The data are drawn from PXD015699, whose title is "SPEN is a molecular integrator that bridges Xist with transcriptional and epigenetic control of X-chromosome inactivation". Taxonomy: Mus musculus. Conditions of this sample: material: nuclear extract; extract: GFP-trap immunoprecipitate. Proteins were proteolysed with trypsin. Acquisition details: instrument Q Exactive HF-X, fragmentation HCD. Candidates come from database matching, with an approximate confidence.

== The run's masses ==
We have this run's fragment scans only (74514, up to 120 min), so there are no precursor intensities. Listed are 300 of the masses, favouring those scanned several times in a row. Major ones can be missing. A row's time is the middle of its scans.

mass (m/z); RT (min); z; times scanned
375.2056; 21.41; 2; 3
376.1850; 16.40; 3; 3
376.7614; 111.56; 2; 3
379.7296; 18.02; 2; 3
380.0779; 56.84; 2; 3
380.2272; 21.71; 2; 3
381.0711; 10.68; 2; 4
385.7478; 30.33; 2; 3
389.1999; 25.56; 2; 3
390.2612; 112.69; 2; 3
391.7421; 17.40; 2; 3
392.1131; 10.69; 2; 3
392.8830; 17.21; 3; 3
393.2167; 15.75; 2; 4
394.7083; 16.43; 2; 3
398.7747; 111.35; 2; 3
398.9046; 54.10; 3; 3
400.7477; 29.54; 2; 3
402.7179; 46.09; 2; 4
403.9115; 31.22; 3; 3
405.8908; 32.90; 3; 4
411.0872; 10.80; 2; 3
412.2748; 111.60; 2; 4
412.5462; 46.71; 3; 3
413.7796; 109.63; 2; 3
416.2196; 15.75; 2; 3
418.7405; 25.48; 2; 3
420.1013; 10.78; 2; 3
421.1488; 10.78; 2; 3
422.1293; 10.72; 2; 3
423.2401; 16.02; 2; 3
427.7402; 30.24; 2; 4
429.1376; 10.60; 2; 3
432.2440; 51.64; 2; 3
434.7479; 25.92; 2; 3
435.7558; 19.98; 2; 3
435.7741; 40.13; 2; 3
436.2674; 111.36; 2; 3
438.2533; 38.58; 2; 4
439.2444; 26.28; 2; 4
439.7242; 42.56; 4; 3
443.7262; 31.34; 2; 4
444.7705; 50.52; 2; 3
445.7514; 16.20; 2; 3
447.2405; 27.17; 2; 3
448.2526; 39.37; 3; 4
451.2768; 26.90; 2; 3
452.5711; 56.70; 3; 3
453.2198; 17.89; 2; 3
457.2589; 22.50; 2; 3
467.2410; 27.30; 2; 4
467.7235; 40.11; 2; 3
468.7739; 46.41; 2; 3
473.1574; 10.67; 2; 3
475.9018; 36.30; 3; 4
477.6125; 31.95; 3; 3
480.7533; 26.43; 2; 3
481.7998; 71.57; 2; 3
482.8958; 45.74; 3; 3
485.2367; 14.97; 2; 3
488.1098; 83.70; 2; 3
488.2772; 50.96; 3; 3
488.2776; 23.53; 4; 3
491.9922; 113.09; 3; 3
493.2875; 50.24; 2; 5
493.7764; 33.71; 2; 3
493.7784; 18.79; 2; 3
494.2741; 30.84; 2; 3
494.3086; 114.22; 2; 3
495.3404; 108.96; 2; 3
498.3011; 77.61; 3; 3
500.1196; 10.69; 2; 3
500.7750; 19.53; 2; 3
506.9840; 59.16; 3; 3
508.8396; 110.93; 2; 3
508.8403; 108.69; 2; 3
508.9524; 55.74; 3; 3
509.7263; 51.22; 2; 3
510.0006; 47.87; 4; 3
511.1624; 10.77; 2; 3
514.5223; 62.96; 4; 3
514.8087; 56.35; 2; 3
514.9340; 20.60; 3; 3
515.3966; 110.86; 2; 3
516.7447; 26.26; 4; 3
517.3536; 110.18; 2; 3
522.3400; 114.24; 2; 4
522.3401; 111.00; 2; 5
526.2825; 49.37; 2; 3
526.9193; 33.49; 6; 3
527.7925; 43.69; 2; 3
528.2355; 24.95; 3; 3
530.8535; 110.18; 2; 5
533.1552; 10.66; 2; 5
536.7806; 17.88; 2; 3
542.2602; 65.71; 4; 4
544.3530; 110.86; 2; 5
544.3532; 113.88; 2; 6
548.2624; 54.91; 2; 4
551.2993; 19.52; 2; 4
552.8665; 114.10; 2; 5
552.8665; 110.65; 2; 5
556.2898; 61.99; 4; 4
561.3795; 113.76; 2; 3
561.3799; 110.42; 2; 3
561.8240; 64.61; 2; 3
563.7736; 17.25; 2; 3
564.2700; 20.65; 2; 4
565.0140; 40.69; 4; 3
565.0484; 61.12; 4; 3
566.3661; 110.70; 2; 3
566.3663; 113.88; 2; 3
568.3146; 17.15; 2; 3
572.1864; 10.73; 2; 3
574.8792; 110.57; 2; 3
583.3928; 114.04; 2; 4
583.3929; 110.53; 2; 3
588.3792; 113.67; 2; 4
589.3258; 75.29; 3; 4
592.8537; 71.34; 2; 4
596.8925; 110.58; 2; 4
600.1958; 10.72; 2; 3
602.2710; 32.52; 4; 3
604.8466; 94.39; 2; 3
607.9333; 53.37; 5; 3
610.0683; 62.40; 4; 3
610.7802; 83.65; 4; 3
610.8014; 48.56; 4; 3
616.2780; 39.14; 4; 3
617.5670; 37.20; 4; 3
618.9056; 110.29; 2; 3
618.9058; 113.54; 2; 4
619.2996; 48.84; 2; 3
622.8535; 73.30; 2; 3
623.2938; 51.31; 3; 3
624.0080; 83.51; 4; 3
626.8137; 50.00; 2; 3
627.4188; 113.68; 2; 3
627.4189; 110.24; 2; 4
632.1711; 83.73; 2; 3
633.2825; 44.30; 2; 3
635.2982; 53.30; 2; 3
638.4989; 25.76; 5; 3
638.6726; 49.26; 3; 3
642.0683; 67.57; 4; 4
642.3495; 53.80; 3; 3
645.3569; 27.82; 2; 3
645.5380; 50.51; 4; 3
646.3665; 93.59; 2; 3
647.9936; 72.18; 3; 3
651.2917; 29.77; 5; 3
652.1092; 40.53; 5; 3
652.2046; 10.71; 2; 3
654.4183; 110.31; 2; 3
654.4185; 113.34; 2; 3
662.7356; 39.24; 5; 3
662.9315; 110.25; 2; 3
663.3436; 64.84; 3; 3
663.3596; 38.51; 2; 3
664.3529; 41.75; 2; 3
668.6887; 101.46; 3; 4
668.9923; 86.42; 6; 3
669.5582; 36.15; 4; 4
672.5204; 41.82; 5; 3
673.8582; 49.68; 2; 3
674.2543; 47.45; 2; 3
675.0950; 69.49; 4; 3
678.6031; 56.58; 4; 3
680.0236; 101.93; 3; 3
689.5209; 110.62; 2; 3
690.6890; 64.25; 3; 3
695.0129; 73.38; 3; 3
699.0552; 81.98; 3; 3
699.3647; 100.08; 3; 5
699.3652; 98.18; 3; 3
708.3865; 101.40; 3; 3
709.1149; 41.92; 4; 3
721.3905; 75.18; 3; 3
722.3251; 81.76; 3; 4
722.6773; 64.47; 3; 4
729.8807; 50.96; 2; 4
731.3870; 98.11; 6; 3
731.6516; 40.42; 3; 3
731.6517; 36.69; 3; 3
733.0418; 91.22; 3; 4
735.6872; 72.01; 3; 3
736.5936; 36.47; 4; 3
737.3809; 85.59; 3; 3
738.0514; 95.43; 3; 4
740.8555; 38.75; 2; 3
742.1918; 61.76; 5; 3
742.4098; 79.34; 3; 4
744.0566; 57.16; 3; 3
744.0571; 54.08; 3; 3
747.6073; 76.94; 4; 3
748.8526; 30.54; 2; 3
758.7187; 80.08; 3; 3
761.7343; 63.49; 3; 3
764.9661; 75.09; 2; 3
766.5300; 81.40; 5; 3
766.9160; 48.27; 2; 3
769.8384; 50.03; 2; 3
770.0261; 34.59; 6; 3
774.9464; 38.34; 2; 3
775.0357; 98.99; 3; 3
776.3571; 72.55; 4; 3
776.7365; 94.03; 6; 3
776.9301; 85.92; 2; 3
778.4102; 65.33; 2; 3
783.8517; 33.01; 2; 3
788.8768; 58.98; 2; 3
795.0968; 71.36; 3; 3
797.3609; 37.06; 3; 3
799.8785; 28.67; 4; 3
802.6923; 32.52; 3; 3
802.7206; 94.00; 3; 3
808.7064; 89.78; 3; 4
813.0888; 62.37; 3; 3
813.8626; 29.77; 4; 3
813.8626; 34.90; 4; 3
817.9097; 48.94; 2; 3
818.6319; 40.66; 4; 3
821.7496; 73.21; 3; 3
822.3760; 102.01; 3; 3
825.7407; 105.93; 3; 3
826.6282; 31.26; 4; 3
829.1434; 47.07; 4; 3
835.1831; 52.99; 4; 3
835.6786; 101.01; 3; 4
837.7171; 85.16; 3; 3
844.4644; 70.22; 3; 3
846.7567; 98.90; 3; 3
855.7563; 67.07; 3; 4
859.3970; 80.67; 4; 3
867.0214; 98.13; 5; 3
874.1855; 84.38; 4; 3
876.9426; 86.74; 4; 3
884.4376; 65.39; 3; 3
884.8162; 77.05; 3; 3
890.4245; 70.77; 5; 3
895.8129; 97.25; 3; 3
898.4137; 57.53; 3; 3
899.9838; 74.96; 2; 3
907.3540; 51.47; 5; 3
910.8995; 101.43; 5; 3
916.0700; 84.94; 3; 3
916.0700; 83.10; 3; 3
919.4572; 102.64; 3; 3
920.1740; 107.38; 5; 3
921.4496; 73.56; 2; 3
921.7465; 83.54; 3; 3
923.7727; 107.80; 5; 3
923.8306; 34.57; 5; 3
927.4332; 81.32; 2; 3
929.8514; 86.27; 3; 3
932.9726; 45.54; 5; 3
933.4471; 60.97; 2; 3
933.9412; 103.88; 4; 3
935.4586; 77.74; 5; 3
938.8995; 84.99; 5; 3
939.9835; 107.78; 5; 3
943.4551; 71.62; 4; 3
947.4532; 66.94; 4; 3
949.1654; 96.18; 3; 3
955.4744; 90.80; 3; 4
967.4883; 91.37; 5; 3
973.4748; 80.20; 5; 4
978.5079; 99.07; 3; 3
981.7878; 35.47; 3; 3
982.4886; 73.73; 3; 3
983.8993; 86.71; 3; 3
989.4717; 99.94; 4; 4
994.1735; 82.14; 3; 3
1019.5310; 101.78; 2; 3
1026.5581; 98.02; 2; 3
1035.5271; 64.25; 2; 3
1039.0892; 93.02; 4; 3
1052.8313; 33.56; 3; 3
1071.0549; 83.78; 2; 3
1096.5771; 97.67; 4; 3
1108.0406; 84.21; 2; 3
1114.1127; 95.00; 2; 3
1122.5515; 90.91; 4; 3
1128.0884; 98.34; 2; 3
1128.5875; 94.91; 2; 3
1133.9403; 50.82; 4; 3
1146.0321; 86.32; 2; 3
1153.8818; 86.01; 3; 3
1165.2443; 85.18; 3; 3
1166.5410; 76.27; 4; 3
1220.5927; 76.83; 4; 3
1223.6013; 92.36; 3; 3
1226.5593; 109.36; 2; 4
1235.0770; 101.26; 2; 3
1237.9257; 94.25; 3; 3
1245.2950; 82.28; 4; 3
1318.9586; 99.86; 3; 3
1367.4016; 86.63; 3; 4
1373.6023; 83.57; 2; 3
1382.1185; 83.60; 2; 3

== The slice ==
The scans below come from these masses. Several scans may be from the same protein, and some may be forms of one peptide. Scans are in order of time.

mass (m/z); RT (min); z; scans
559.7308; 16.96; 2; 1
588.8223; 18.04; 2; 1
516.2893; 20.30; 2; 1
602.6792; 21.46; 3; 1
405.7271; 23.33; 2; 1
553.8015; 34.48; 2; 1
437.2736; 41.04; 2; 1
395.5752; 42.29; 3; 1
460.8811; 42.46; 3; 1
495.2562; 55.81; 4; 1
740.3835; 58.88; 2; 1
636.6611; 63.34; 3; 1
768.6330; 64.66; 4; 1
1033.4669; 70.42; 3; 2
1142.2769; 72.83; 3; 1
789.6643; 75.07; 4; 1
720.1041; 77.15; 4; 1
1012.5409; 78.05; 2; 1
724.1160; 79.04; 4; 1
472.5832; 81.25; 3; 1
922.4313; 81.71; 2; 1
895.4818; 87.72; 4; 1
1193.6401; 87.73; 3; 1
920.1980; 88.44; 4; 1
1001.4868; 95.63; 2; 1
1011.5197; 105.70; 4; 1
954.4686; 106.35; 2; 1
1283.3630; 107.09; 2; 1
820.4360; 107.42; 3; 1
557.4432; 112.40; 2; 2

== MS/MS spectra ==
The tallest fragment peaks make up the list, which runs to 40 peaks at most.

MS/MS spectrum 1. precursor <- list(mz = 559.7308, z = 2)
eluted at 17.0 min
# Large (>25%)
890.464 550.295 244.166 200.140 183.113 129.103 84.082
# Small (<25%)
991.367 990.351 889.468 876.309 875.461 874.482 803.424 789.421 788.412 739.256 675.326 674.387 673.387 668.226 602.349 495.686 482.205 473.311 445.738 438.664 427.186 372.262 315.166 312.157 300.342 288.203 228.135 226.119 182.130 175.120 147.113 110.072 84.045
Best candidate: KNHACE(-h2o)M(ox)CGK
Posterior probability: 0.85
Close rivals: anything else [0.15]
Protein: Myc-associated zinc finger protein (Maz, P56671)
Ions assigned: {"y1-18": 129.103, "immonium K-17": 84.082, "b2-17": 226.119, "y1": 147.113, "immonium H": 110.072, "y7": 739.256, "y8": 876.309, "y9^2": 495.686, "y9": 990.351, "y8^2": 438.664, "y6": 668.226}

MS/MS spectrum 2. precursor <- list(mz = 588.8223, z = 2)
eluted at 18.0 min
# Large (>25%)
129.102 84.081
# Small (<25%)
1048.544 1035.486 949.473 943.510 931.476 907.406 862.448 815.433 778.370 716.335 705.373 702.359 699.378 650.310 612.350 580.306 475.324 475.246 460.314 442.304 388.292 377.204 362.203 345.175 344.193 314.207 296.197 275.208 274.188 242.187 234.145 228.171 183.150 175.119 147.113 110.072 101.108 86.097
Best candidate: KVSYSHIQSK
Posterior probability: 0.99
Protein: Microtubule-associated protein 4 (Map4, P27546)
Ions assigned: {"y1-18": 129.102, "immonium K-17": 84.081, "y8": 949.473, "immonium L/I": 86.097, "y1": 147.113, "y2": 234.145, "prec-17^2": 580.306, "y9": 1048.544, "immonium H": 110.072, "a1": 101.108, "y3": 362.203, "y6": 699.378, "b2": 228.171, "y3-17": 345.175, "y7": 862.448, "y3-18": 344.193, "b7": 815.433, "y5": 612.350, "b6": 702.359, "y8-18": 931.476, "b8": 943.510, "y8^2": 475.246}

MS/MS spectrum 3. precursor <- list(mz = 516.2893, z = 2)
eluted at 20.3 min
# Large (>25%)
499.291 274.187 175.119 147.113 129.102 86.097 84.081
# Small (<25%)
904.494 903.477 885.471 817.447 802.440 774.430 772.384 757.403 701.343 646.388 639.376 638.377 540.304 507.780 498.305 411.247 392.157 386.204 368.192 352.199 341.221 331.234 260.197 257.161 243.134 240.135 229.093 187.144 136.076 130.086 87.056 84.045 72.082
Best candidate: KEQVSEAIK
Posterior probability: 0.99
Protein: Microtubule-actin cross-linking factor 1, isoforms 1/2/3/4 (Macf1, Q9QXZ0)
Ions assigned: {"y1-18": 129.102, "immonium K-17": 84.081, "y1": 147.113, "immonium L/I": 86.097, "y1-17": 130.086, "prec-17^2": 507.780, "y8": 903.477, "b2-18": 240.135, "b7": 772.384, "y7": 774.430, "y2": 260.197, "immonium V": 72.082, "y3": 331.234, "b8": 885.471, "y7-17": 757.403, "b3-18": 368.192, "b6": 701.343, "immonium E-18": 84.045, "b3": 386.204}

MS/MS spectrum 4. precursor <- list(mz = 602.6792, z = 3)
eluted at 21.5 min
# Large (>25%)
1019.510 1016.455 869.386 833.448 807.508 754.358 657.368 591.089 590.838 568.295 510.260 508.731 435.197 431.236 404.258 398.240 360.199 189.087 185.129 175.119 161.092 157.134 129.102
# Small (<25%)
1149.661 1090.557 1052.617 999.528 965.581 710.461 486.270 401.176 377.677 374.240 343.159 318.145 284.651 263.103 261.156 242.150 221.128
Best candidate: RTSPSKPSSAPALKPGPK
Posterior probability: 0.90
Protein: Microtubule-associated protein 4 (Map4, P27546)
Ions assigned: {"y8": 807.508, "b6": 657.368, "y4": 398.240, "y1-18": 129.102, "y8^2": 404.258, "b10": 999.528, "int(PSSA)": 343.159, "y11": 1052.617, "y7": 710.461, "y10": 965.581, "y12": 1149.661}
Probable co-eluting peptide: STFDADHAGQR/2 at m/z 602.77, with y1 175.119, b2 189.087, y3 360.199, y4 431.236, y5 568.295, y7 754.358, y8 869.386, y9 1016.455

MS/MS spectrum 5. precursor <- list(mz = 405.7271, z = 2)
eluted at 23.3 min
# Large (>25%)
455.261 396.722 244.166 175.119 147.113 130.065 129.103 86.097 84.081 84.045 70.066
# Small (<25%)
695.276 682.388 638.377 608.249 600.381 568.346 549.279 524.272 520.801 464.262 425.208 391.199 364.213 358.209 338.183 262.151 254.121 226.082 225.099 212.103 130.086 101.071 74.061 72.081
Best candidate: QNLPNPK
Posterior probability: 0.99
Protein: UDP-N-acetylglucosamine transferase subunit ALG13 (Alg13, Q9D8C3)
Ions assigned: {"immonium L/I": 86.097, "immonium P": 70.066, "y2": 244.166, "y4": 455.261, "immonium K-17": 84.081, "y1-18": 129.103, "immonium Q-17": 84.045, "prec-18^2": 396.722, "y1": 147.113, "a1": 101.071, "y1-17": 130.086, "int(PN)": 212.103, "y3": 358.209, "b3-18": 338.183, "b2-18": 225.099, "b2-17": 226.082, "y5": 568.346, "b5-18": 549.279, "y6": 682.388}

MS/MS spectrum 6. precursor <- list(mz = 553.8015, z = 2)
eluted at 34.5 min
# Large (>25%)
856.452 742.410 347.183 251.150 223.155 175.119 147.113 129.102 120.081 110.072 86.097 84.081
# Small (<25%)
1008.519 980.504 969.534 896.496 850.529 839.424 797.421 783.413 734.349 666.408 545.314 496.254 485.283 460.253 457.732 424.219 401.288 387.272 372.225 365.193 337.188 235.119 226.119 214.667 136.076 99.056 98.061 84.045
Best candidate: HLNPEEVIR
Posterior probability: 0.99
Protein: Transcription elongation factor A protein-like 8 (Tceal8, Q9CZY2)
Ions assigned: {"immonium H": 110.072, "a2": 223.155, "b2": 251.150, "immonium L/I": 86.097, "y7": 856.452, "y6": 742.410, "y1": 175.119, "b3-18": 347.183, "y8": 969.534, "y7-17": 839.424, "immonium E-18": 84.045, "b3": 365.193, "y3": 387.272}

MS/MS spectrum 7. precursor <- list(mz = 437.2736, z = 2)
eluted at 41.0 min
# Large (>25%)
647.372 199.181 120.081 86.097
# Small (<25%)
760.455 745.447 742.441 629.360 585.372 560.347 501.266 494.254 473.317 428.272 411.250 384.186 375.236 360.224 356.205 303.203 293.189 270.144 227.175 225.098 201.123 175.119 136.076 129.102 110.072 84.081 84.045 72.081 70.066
Best candidate: LLSSLGGVK
Posterior probability: 0.99
Protein: Stalled ribosome sensor GCN1 (Gcn1, E9PVA8)
Ions assigned: {"immonium L/I": 86.097, "a2": 199.181, "y7": 647.372, "y1-18": 129.102, "immonium V": 72.081, "b2": 227.175, "immonium K-17": 84.081, "y4": 360.224, "y8": 760.455, "int(LS)": 201.123, "prec-18^2": 428.272, "y3": 303.203, "y7-18": 629.360, "y8-18": 742.441}

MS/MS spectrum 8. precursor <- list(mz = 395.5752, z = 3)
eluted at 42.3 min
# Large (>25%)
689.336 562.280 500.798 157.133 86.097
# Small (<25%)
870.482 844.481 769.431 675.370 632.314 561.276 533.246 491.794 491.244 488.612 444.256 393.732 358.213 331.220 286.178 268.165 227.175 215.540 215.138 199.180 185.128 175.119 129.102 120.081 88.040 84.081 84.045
Best candidate: AIITALGVDRR
Posterior probability: 0.99
Protein: Stalled ribosome sensor GCN1 (Gcn1, E9PVA8)
Ions assigned: {"immonium L/I": 86.097, "a2": 157.133, "y9^2": 500.798, "y8^2": 444.256, "y1": 175.119, "int(II-28)": 199.180, "b2": 185.128, "y2": 331.220, "y7^2": 393.732, "int(IT)": 215.138, "int(ITA-18)": 268.165, "int(II)": 227.175, "y6^2": 358.213, "int(ITA)": 286.178, "y9-18^2": 491.794, "y7-17": 769.431, "y8-17": 870.482, "immonium D": 88.040}

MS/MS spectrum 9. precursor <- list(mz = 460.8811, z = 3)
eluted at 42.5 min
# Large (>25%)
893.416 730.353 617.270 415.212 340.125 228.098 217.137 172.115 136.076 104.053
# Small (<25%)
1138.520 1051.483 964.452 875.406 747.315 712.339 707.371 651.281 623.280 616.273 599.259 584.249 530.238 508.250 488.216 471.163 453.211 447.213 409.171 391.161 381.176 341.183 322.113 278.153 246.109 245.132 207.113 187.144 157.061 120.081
Best candidate: M(ox)LS(-h2o)SAYISDHMK
Posterior probability: 0.70
Close rivals: anything else [0.30]
Protein: Myc-associated zinc finger protein (Maz, P56671), if the peptide is right
Ions assigned: {"immonium Y": 136.076, "y5": 617.270, "immonium M": 104.053, "y6": 730.353, "int(S(-h2o)SA)": 228.098, "y7": 893.416, "y3": 415.212, "int(SDH)": 340.125, "int(S(-h2o)S)": 157.061, "y8": 964.452, "b5": 488.216, "y2": 278.153, "y4": 530.238, "b6": 651.281, "int(SDHM)": 471.163, "y5-18": 599.259, "y9": 1051.483, "int(ISDH)": 453.211, "int(SDH-18)": 322.113, "y7^2": 447.213, "y6-18": 712.339, "int(LS(-h2o)SA)": 341.183, "a6": 623.280, "int(S(-h2o)SAY)": 391.161, "y7-18": 875.406}

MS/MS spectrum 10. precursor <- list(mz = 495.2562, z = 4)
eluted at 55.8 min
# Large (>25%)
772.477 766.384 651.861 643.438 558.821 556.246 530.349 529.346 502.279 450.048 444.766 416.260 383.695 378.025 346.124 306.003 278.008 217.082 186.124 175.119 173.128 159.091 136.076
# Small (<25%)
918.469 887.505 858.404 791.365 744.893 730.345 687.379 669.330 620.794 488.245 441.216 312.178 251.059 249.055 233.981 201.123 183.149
Best candidate: NVEFDAWLDSRKELQK
Posterior probability: 0.90
Protein: UDP-N-acetylglucosamine transferase subunit ALG13 (Alg13, Q9D8C3)
Ions assigned: {"immonium W": 159.091, "y9^2": 558.821, "a2": 186.124, "y8^2": 502.279, "y7^2": 444.766, "y10^2": 651.861, "y11^2": 687.379, "y12^2": 744.893}

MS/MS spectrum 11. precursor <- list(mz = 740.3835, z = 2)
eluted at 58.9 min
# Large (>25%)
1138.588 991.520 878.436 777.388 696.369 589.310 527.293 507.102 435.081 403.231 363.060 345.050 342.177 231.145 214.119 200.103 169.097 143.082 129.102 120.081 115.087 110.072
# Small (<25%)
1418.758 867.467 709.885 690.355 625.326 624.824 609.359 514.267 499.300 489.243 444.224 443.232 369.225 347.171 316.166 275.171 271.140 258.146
Best candidate: AAAQFLTSTWGAQK
Posterior probability: 0.99
Protein: U3 small nucleolar RNA-associated protein NOL7 (Nol7, Q9D7Z3)
Ions assigned: {"int(AQ)": 200.103, "y8": 878.436, "y1-18": 129.102, "b2": 143.082, "immonium F": 120.081, "y9": 991.520, "y10": 1138.588, "y4": 403.231, "y7": 777.388, "b3": 214.119, "y5": 589.310, "a2": 115.087, "b4": 342.177, "y6": 690.355, "int(AAQ)": 271.140, "int(AQF)": 347.171, "b5": 489.243, "y2-17": 258.146, "y2": 275.171, "y11-18^2+i": 625.326, "y11-18^2": 624.824}

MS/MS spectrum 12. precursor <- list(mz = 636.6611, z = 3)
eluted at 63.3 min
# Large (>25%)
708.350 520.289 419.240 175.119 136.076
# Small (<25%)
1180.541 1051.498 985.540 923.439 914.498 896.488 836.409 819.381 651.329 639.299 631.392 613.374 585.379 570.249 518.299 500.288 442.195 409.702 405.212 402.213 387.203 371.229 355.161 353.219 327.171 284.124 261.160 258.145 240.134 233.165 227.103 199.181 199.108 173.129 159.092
Best candidate: EKFILPEGASQGMTPFR
Posterior probability: 0.99
Protein: Microtubule-actin cross-linking factor 1, isoforms 1/2/3/4 (Macf1, Q9QXZ0)
Ions assigned: {"y6": 708.350, "y3": 419.240, "y4": 520.289, "y1": 175.119, "b2-18": 240.134, "y7": 836.409, "y8": 923.439, "int(PE)": 227.103, "int(PEG)": 284.124, "y12^2": 639.299, "y5": 651.329, "y10": 1051.498, "int(TP)": 199.108, "b2": 258.145, "b4": 518.299, "b5-18": 613.374, "int(FI-28)": 233.165, "int(FI)": 261.160, "b4-18": 500.288, "int(PEGA)": 355.161, "y7-17": 819.381, "y3-17": 402.213, "int(PEGASQ)": 570.249, "b3": 405.212, "b3-18": 387.203, "y11": 1180.541, "y7-18^2": 409.702, "b8": 914.498, "b8-18": 896.488, "int(PEGAS)": 442.195, "b9": 985.540}

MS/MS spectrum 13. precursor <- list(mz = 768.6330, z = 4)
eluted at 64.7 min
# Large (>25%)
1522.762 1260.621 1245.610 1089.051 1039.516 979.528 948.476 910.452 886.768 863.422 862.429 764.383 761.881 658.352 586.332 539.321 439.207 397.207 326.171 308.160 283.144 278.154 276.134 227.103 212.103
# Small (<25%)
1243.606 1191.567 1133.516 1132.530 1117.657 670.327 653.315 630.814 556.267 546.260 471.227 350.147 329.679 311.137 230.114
Best candidate: QTLAATDGHVDVNQVPETLDRQYELMK
Posterior probability: 0.90
Protein: Microtubule-actin cross-linking factor 1, isoforms 1/2/3/4 (Macf1, Q9QXZ0)
Ions assigned: {"y12^2": 761.881, "y12": 1522.762, "prec-17^4": 764.383, "y17^2": 1039.516, "y24^3": 910.452, "b3-17": 326.171, "int(PE)": 227.103, "y23^3": 886.768, "b2-18": 212.103, "b4-17": 397.207, "y18^2": 1089.051, "y2": 278.154, "b11-18^2": 546.260, "b2": 230.114, "b13-17^2": 653.315, "y21^2": 1243.606, "b12-17": 1191.567, "int(PETLD)": 556.267}

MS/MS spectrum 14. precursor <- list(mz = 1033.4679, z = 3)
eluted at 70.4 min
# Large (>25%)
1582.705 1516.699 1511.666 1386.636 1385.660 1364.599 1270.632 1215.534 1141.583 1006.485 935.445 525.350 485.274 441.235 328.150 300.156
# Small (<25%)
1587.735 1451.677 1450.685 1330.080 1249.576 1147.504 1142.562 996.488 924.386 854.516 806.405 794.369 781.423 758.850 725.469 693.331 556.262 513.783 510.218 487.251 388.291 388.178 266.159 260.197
Best candidate: (ac)-ADVLDLHEAGGEDFAMDEDGDESIHKLK
Posterior probability: 0.99
Protein: RNA-binding protein 8A (Rbm8a, Q9CWZ3)
Ions assigned: {"b13": 1364.599, "b3": 328.150, "y8^2": 485.274, "y12": 1385.660, "b9": 1006.485, "y10": 1141.583, "y13": 1516.699, "y4": 525.350, "b15": 1582.705, "b8": 935.445, "a3": 300.156, "b4": 441.235, "y11": 1270.632, "y22^2": 1215.534, "b14": 1511.666, "y3": 388.291, "b12": 1249.576, "b5": 556.262, "y13^2": 758.850, "y9^2": 513.783, "y2": 260.197, "y14": 1587.735, "b7": 806.405, "y7": 854.516, "y6": 725.469, "y12^2": 693.331, "y14^2": 794.369}

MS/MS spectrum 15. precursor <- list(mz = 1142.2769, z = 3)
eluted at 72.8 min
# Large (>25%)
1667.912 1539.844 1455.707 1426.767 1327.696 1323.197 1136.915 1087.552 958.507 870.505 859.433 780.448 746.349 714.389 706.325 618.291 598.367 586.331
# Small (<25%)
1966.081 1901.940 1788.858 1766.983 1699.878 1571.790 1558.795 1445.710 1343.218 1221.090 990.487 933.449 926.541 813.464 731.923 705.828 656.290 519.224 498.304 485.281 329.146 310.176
Best candidate: IRLDQDRLPIIEPVINEESEGIDHNIQIR
Posterior probability: 0.60
Close rivals: anything else [0.40]
Protein: Non-structural maintenance of chromosomes element 4 (Nsmce4a, G3XA30), if the peptide is right
Ions assigned: {"y6": 780.448, "b23^2": 1323.197, "b12^2": 731.923, "b4": 498.304}

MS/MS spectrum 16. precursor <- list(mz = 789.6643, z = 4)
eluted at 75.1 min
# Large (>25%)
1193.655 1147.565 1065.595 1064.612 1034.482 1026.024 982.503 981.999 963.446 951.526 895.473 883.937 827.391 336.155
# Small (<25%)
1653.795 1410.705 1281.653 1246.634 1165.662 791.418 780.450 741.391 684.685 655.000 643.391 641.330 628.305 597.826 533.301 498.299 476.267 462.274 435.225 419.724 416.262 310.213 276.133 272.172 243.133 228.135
Best candidate: LDQDRLPIIEPVINEESEGIDHNIQIR
Posterior probability: 0.99
Protein: Non-structural maintenance of chromosomes element 4 (Nsmce4a, G3XA30)
Ions assigned: {"y17^2+i": 982.503, "b8": 951.526, "y17^2": 981.999, "b10": 1193.655, "y15^2": 883.937, "y9": 1065.595, "y14^2": 827.391, "b9": 1064.612, "y7": 895.473, "y6": 780.450, "b6": 741.391, "y17^3": 655.000, "b7^2": 419.724, "y11": 1281.653, "int(IN)": 228.135, "y5": 643.391, "b8^2": 476.267, "y11^2": 641.330, "a10": 1165.662, "b5": 628.305, "y3": 416.262, "int(IE)": 243.133, "y12": 1410.705, "int(PVI)": 310.213, "y9^2": 533.301, "y14": 1653.795, "y10^2": 597.826}

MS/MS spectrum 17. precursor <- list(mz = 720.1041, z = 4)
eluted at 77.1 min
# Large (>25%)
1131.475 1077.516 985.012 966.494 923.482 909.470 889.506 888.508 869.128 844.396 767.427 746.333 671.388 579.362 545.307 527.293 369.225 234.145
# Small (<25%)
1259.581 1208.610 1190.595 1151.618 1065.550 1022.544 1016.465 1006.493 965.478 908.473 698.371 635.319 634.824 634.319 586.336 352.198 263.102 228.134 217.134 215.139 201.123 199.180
Best candidate: FDLNTGKETAIPVTMKDVYEEFDSK
Posterior probability: 0.90
Protein: DNA polymerase alpha catalytic subunit (Pola1, P33609)
Ions assigned: {"y14^2": 844.396, "b10": 1077.516, "y2": 234.145, "y12^2": 746.333, "y9": 1131.475, "b12-18^2": 635.319, "b2": 263.102, "y10": 1259.581, "b9": 1006.493, "y8": 1016.465, "b11": 1190.595}

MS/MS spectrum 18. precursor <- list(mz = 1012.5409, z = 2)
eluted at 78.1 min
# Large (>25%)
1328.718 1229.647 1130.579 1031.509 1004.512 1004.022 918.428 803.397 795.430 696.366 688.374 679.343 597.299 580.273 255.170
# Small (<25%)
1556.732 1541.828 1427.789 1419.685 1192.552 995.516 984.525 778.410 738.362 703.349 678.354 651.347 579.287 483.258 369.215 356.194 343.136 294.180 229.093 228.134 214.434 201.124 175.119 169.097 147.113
Best candidate: not identified

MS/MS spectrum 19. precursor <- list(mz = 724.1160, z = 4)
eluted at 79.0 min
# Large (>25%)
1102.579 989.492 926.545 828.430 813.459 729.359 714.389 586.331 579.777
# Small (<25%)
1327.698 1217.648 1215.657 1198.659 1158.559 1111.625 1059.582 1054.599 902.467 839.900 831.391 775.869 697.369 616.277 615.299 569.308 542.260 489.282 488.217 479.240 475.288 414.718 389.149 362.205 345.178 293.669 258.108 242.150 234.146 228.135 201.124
Best candidate: STSLSRLEDLLQDSMDEKEQLIQSK
Posterior probability: 0.90
Protein: Microtubule-actin cross-linking factor 1, isoforms 1/2/3/4 (Macf1, Q9QXZ0)
Ions assigned: {"b9": 989.492, "b10": 1102.579, "y14-17^2": 831.391, "y23^3": 902.467, "y13^2": 775.869, "b6-17": 615.299, "y14^2": 839.900, "y2": 234.146, "y3": 362.205, "y12^3": 479.240, "b11": 1215.657, "y10": 1217.648, "b3-18": 258.108, "y3-17": 345.178, "y4": 475.288}

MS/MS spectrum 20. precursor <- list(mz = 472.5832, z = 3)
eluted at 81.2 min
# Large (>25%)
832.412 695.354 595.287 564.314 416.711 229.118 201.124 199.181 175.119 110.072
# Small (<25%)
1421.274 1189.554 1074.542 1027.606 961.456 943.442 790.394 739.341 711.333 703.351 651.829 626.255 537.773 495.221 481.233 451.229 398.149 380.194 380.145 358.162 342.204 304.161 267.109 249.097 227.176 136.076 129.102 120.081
Best candidate: LIDLEHMLFER
Posterior probability: 0.99
Protein: E3 ubiquitin-protein ligase RNF168 (Rnf168, Q80XJ2)
Ions assigned: {"a2": 199.181, "y5": 695.354, "int(ID-28)": 201.124, "immonium H": 110.072, "y6": 832.412, "y6^2": 416.711, "y4": 564.314, "y9^2": 595.287, "y1": 175.119, "int(ID)": 229.118, "y3": 451.229, "y7": 961.456, "int(DLEH)": 495.221, "immonium F": 120.081, "int(EH)": 267.109, "y10^2": 651.829, "y8^2": 537.773, "y7^2": 481.233, "int(EH-18)": 249.097, "b2": 227.176, "y2": 304.161, "b3": 342.204, "int(DLE)": 358.162, "int(LEH)": 380.194, "int(EHM)": 398.149, "y8": 1074.542, "y7-18": 943.442}

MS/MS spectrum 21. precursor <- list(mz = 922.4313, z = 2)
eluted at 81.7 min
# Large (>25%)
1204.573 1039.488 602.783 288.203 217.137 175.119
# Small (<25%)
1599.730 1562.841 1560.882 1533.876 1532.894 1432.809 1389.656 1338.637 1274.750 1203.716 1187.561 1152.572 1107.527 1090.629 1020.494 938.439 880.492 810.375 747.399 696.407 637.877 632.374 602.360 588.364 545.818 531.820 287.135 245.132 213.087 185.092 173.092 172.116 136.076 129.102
Best candidate: MISSSDAITQEFMDLR
Posterior probability: 0.99
Protein: Microtubule-actin cross-linking factor 1, isoforms 1/2/3/4 (Macf1, Q9QXZ0)
Ions assigned: {"a2": 217.137, "y8": 1039.488, "y2": 288.203, "y1": 175.119, "b2": 245.132, "y9": 1152.572, "y14": 1599.730, "y7": 938.439, "y6": 810.375, "y11": 1338.637}

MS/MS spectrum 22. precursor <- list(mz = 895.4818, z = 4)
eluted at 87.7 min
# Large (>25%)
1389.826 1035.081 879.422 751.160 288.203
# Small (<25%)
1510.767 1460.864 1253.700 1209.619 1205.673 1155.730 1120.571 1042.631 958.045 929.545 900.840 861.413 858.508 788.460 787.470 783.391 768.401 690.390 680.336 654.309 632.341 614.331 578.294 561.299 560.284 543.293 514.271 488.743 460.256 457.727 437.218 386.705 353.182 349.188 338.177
Best candidate: EATPPGTPGAPPPPATAPGPGGATAAPHLLAASILADLR
Posterior probability: 0.90
Protein: Krueppel-like factor 16 (Klf16, P58334)
Ions assigned: {"y22^2": 1035.081, "y13": 1389.826, "y2": 288.203, "b10": 879.422, "b7": 654.309, "y10": 1042.631, "y9": 929.545, "b10-18": 861.413, "y20^2": 958.045, "y29^3": 900.840, "y8": 858.508, "y22^3": 690.390, "int(TPPG)": 353.182, "y27^2": 1253.700, "int(PPPPA)": 460.256, "y7": 787.470, "y14": 1460.864, "int(PGPGGA)": 437.218, "b17": 1510.767}

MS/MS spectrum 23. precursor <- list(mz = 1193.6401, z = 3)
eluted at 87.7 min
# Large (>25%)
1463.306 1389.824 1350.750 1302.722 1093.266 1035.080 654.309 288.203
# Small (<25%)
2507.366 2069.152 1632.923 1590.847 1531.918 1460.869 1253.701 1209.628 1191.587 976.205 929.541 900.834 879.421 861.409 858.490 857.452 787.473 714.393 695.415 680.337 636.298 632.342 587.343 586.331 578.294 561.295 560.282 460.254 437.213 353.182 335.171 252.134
Same neutral mass as scan 22, at another charge and at about the same time. Recurring here: that scan's y2, y7, y8, y9, y13, y14, y22^2 and y27^2.
Best candidate: EATPPGTPGAPPPPATAPGPGGATAAPHLLAASILADLR
Posterior probability: 0.90
Protein: Krueppel-like factor 16 (Klf16, P58334)
Ions assigned: {"y29^2": 1350.750, "y32^2": 1463.306, "y36^3": 1093.266, "y22^2": 1035.080, "b7": 654.309, "y2": 288.203, "y13": 1389.824, "b10": 879.421, "int(TPPG)": 353.182, "b10-18": 861.409, "y27^2": 1253.701, "b7-18": 636.298, "y22": 2069.152, "y9": 929.541, "y13^2": 695.415, "y8": 858.490, "y14": 1460.869, "y5": 587.343, "y7": 787.473, "int(PPG)": 252.134, "y35^2": 1590.847, "y16": 1632.923, "int(PGPGGA)": 437.213, "y15": 1531.918, "int(PPPPA)": 460.254}

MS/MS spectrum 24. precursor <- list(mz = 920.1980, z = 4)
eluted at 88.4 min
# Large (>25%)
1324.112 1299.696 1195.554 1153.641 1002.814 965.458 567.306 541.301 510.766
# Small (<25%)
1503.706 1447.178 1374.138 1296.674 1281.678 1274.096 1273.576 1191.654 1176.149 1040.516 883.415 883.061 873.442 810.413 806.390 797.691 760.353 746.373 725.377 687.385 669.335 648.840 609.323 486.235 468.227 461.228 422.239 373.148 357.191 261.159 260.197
Best candidate: SVEGWILFVTGVHEEATEEDIHDKFAEYGEIK
Posterior probability: 0.90
Protein: RNA-binding protein 8A (Rbm8a, Q9CWZ3)
Ions assigned: {"y26^3": 1002.814, "y20^2": 1195.554, "y23^2": 1324.112, "y22^2": 1273.576, "y27^3": 1040.516, "y12^2": 725.377, "int(EGW)": 373.148, "y25^2": 1447.178, "y26^2": 1503.706, "y5": 609.323, "y2": 260.197, "y23^3": 883.061, "int(GWI)": 357.191, "int(EGWI)": 486.235}

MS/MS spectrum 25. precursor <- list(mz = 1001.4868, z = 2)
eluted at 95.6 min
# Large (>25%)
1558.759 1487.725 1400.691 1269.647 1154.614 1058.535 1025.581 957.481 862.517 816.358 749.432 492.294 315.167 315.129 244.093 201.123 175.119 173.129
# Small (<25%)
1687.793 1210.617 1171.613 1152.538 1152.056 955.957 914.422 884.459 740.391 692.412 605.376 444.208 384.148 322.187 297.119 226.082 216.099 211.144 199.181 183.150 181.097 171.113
Best candidate: SLNEASMDEYLGSLGLFR
Posterior probability: 0.99
Protein: UDP-N-acetylglucosamine transferase subunit ALG13 (Alg13, Q9D8C3)
Ions assigned: {"y7": 749.432, "y13": 1487.725, "y11": 1269.647, "int(NE)": 244.093, "y8": 862.517, "a2": 173.129, "y14": 1558.759, "y9": 1025.581, "y12": 1400.691, "y10": 1154.614, "y4": 492.294, "int(NEA)": 315.129, "y1": 175.119, "b2": 201.123, "b3": 315.167, "y6": 692.412, "b4": 444.208, "int(NE-28)": 216.099, "y2": 322.187, "y5": 605.376, "int(NE-18)": 226.082, "int(LG)": 171.113, "int(NEA-18)": 297.119, "y15": 1687.793}

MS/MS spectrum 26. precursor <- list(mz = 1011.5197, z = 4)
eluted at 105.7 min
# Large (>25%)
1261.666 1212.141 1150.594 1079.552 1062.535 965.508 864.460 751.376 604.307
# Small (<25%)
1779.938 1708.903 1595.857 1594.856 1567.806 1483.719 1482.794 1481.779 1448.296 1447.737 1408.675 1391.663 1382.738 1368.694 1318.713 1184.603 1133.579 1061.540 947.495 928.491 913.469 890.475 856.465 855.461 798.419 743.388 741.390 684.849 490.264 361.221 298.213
Best candidate: ALINSVQQNREDILNAGDKLTEVLEEANTLFNEVSR
Posterior probability: 0.99
Protein: Non-structural maintenance of chromosomes element 4 (Nsmce4a, G3XA30)
Ions assigned: {"y6": 751.376, "y7": 864.460, "y9": 1079.552, "y8": 965.508, "y5": 604.307, "b23^2": 1261.666, "y10": 1150.594, "b22^2": 1212.141, "y9-17": 1062.535, "y9-18": 1061.540, "b13+i": 1482.794, "b12": 1368.694, "b25^2": 1382.738, "y12": 1408.675, "b13": 1481.779, "y3": 361.221, "y12-17": 1391.663, "b12^2": 684.849, "b13^2": 741.390, "b14+i": 1595.857, "y4": 490.264, "b14": 1594.856, "b16^2": 890.475, "b16": 1779.938, "y8-18": 947.495, "b15": 1708.903, "b3": 298.213}

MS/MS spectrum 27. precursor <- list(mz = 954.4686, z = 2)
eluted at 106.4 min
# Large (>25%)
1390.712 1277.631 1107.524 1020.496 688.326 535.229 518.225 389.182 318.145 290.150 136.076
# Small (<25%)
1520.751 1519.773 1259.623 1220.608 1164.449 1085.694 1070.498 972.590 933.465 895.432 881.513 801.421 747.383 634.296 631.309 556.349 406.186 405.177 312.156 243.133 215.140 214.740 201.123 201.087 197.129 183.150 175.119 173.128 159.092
Best candidate: (ac)-AGFAEIGLSSWLVEQCR
Posterior probability: 0.99
Protein: Probable ATP-dependent RNA helicase DDX49 (Ddx49, Q4FZF3)
Ions assigned: {"b3": 318.145, "y11": 1277.631, "b4": 389.182, "b5": 518.225, "y9": 1107.524, "y8": 1020.496, "y4": 535.229, "y12": 1390.712, "a3": 290.150, "b7": 688.326, "b6": 631.309, "y3": 406.186, "y6": 747.383, "y5": 634.296, "y10": 1220.608, "y1": 175.119, "immonium W": 159.092, "int(EI-28)": 215.140, "y7": 933.465, "int(AE)": 201.087, "int(LS)": 201.123, "y13": 1519.773, "int(GFAE)": 405.177, "int(EI)": 243.133, "b8": 801.421, "int(LS-28)": 173.128, "y11-18": 1259.623}

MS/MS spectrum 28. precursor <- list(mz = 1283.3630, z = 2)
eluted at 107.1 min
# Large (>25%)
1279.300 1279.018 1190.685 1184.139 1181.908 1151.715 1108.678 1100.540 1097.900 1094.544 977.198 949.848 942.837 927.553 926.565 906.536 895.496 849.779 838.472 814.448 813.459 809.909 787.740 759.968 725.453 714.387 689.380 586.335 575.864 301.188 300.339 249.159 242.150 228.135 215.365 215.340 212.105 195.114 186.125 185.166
Best candidate: unassigned

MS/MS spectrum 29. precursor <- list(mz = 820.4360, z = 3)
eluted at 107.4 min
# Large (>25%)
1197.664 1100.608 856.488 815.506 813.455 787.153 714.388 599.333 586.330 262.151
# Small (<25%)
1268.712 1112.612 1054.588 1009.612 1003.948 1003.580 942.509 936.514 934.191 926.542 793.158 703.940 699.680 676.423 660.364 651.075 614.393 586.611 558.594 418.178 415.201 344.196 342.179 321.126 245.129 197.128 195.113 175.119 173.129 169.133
Best candidate: (ac)-MFPVFPCTLLAPPFPVLGLDSR
Posterior probability: 0.90
Protein: Myc-associated zinc finger protein (Maz, P56671)
Ions assigned: {"y11^2": 599.333, "y11": 1197.664, "y8": 856.488, "y2": 262.151, "y10": 1100.608, "int(FPV)": 344.196, "b2": 321.126, "y12": 1268.712, "y6": 660.364, "b3": 418.178, "int(PPF)": 342.179, "y1": 175.119, "int(PCTL)": 415.201}

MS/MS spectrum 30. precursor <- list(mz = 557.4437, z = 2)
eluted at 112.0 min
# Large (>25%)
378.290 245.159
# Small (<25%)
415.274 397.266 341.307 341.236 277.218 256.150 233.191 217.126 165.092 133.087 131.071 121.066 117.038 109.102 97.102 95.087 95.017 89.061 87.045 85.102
Best candidate: no confident match

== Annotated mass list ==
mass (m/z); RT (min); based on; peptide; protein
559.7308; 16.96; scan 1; KNHACE(-h2o)M(ox)CGK; Maz
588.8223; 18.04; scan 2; KVSYSHIQSK; Map4
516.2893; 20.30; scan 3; KEQVSEAIK; Macf1
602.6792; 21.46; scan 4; RTSPSKPSSAPALKPGPK; Map4
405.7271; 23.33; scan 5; QNLPNPK; Alg13
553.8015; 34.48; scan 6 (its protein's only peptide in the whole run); HLNPEEVIR; Tceal8 (rests on one peptide)
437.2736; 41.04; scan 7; LLSSLGGVK; Gcn1
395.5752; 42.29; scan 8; AIITALGVDRR; Gcn1
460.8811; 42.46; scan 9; M(ox)LS(-h2o)SAYISDHMK (uncertain); Maz, if the peptide is right
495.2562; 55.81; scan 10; NVEFDAWLDSRKELQK; Alg13
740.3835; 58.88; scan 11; AAAQFLTSTWGAQK; Nol7
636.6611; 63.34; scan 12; EKFILPEGASQGMTPFR; Macf1
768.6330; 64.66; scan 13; QTLAATDGHVDVNQVPETLDRQYELMK; Macf1
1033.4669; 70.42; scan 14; (ac)-ADVLDLHEAGGEDFAMDEDGDESIHKLK; Rbm8a
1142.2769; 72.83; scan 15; IRLDQDRLPIIEPVINEESEGIDHNIQIR (uncertain); Nsmce4a, if the peptide is right
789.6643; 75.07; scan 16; LDQDRLPIIEPVINEESEGIDHNIQIR; Nsmce4a
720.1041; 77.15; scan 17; FDLNTGKETAIPVTMKDVYEEFDSK; Pola1
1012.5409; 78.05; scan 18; unassigned; -
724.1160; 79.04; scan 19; STSLSRLEDLLQDSMDEKEQLIQSK; Macf1
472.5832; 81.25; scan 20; LIDLEHMLFER; Rnf168
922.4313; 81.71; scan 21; MISSSDAITQEFMDLR; Macf1
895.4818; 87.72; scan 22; EATPPGTPGAPPPPATAPGPGGATAAPHLLAASILADLR; Klf16
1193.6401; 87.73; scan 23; EATPPGTPGAPPPPATAPGPGGATAAPHLLAASILADLR; Klf16
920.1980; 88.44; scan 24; SVEGWILFVTGVHEEATEEDIHDKFAEYGEIK; Rbm8a
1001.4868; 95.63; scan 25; SLNEASMDEYLGSLGLFR; Alg13
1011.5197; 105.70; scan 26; ALINSVQQNREDILNAGDKLTEVLEEANTLFNEVSR; Nsmce4a
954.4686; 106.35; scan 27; (ac)-AGFAEIGLSSWLVEQCR; Ddx49
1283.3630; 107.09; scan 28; unassigned; -
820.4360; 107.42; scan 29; (ac)-MFPVFPCTLLAPPFPVLGLDSR; Maz
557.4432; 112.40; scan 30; unassigned; -

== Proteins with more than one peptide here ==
- Scans 1 and 29: 2 peptides of Myc-associated zinc finger protein (Maz, P56671). These scans cover residues 1-22 and 277-286 of its 477 residues. Scan 9 may belong here too.
- Scans 2 and 4: 2 peptides of Microtubule-associated protein 4 (Map4, P27546). These scans cover residues 758-775 and 971-980 of its 1125 residues.
- Scans 3, 12, 13, 19 and 21: 5 peptides of Microtubule-actin cross-linking factor 1, isoforms 1/2/3/4 (Macf1, Q9QXZ0). These scans cover residues 818-842, 1374-1389, 1478-1486, 3749-3775 and 7166-7182 of its 7354 residues.
- Scans 5, 10 and 25: 3 peptides of UDP-N-acetylglucosamine transferase subunit ALG13 (Alg13, Q9D8C3). These scans cover residues 210-227, 461-476 and 662-668 of its 1166 residues.
- Scans 7 and 8: 2 peptides of Stalled ribosome sensor GCN1 (Gcn1, E9PVA8). These scans cover residues 591-599 and 1872-1882 of its 2671 residues.
- Scans 14 and 24: 2 peptides of RNA-binding protein 8A (Rbm8a, Q9CWZ3). These scans cover residues 2-29 and 69-100 of its 174 residues.
- Scans 16 and 26: 2 peptides of Non-structural maintenance of chromosomes element 4 (Nsmce4a, G3XA30). These scans cover residues 88-123 and 318-344 of its 381 residues. Scan 15 may belong here too.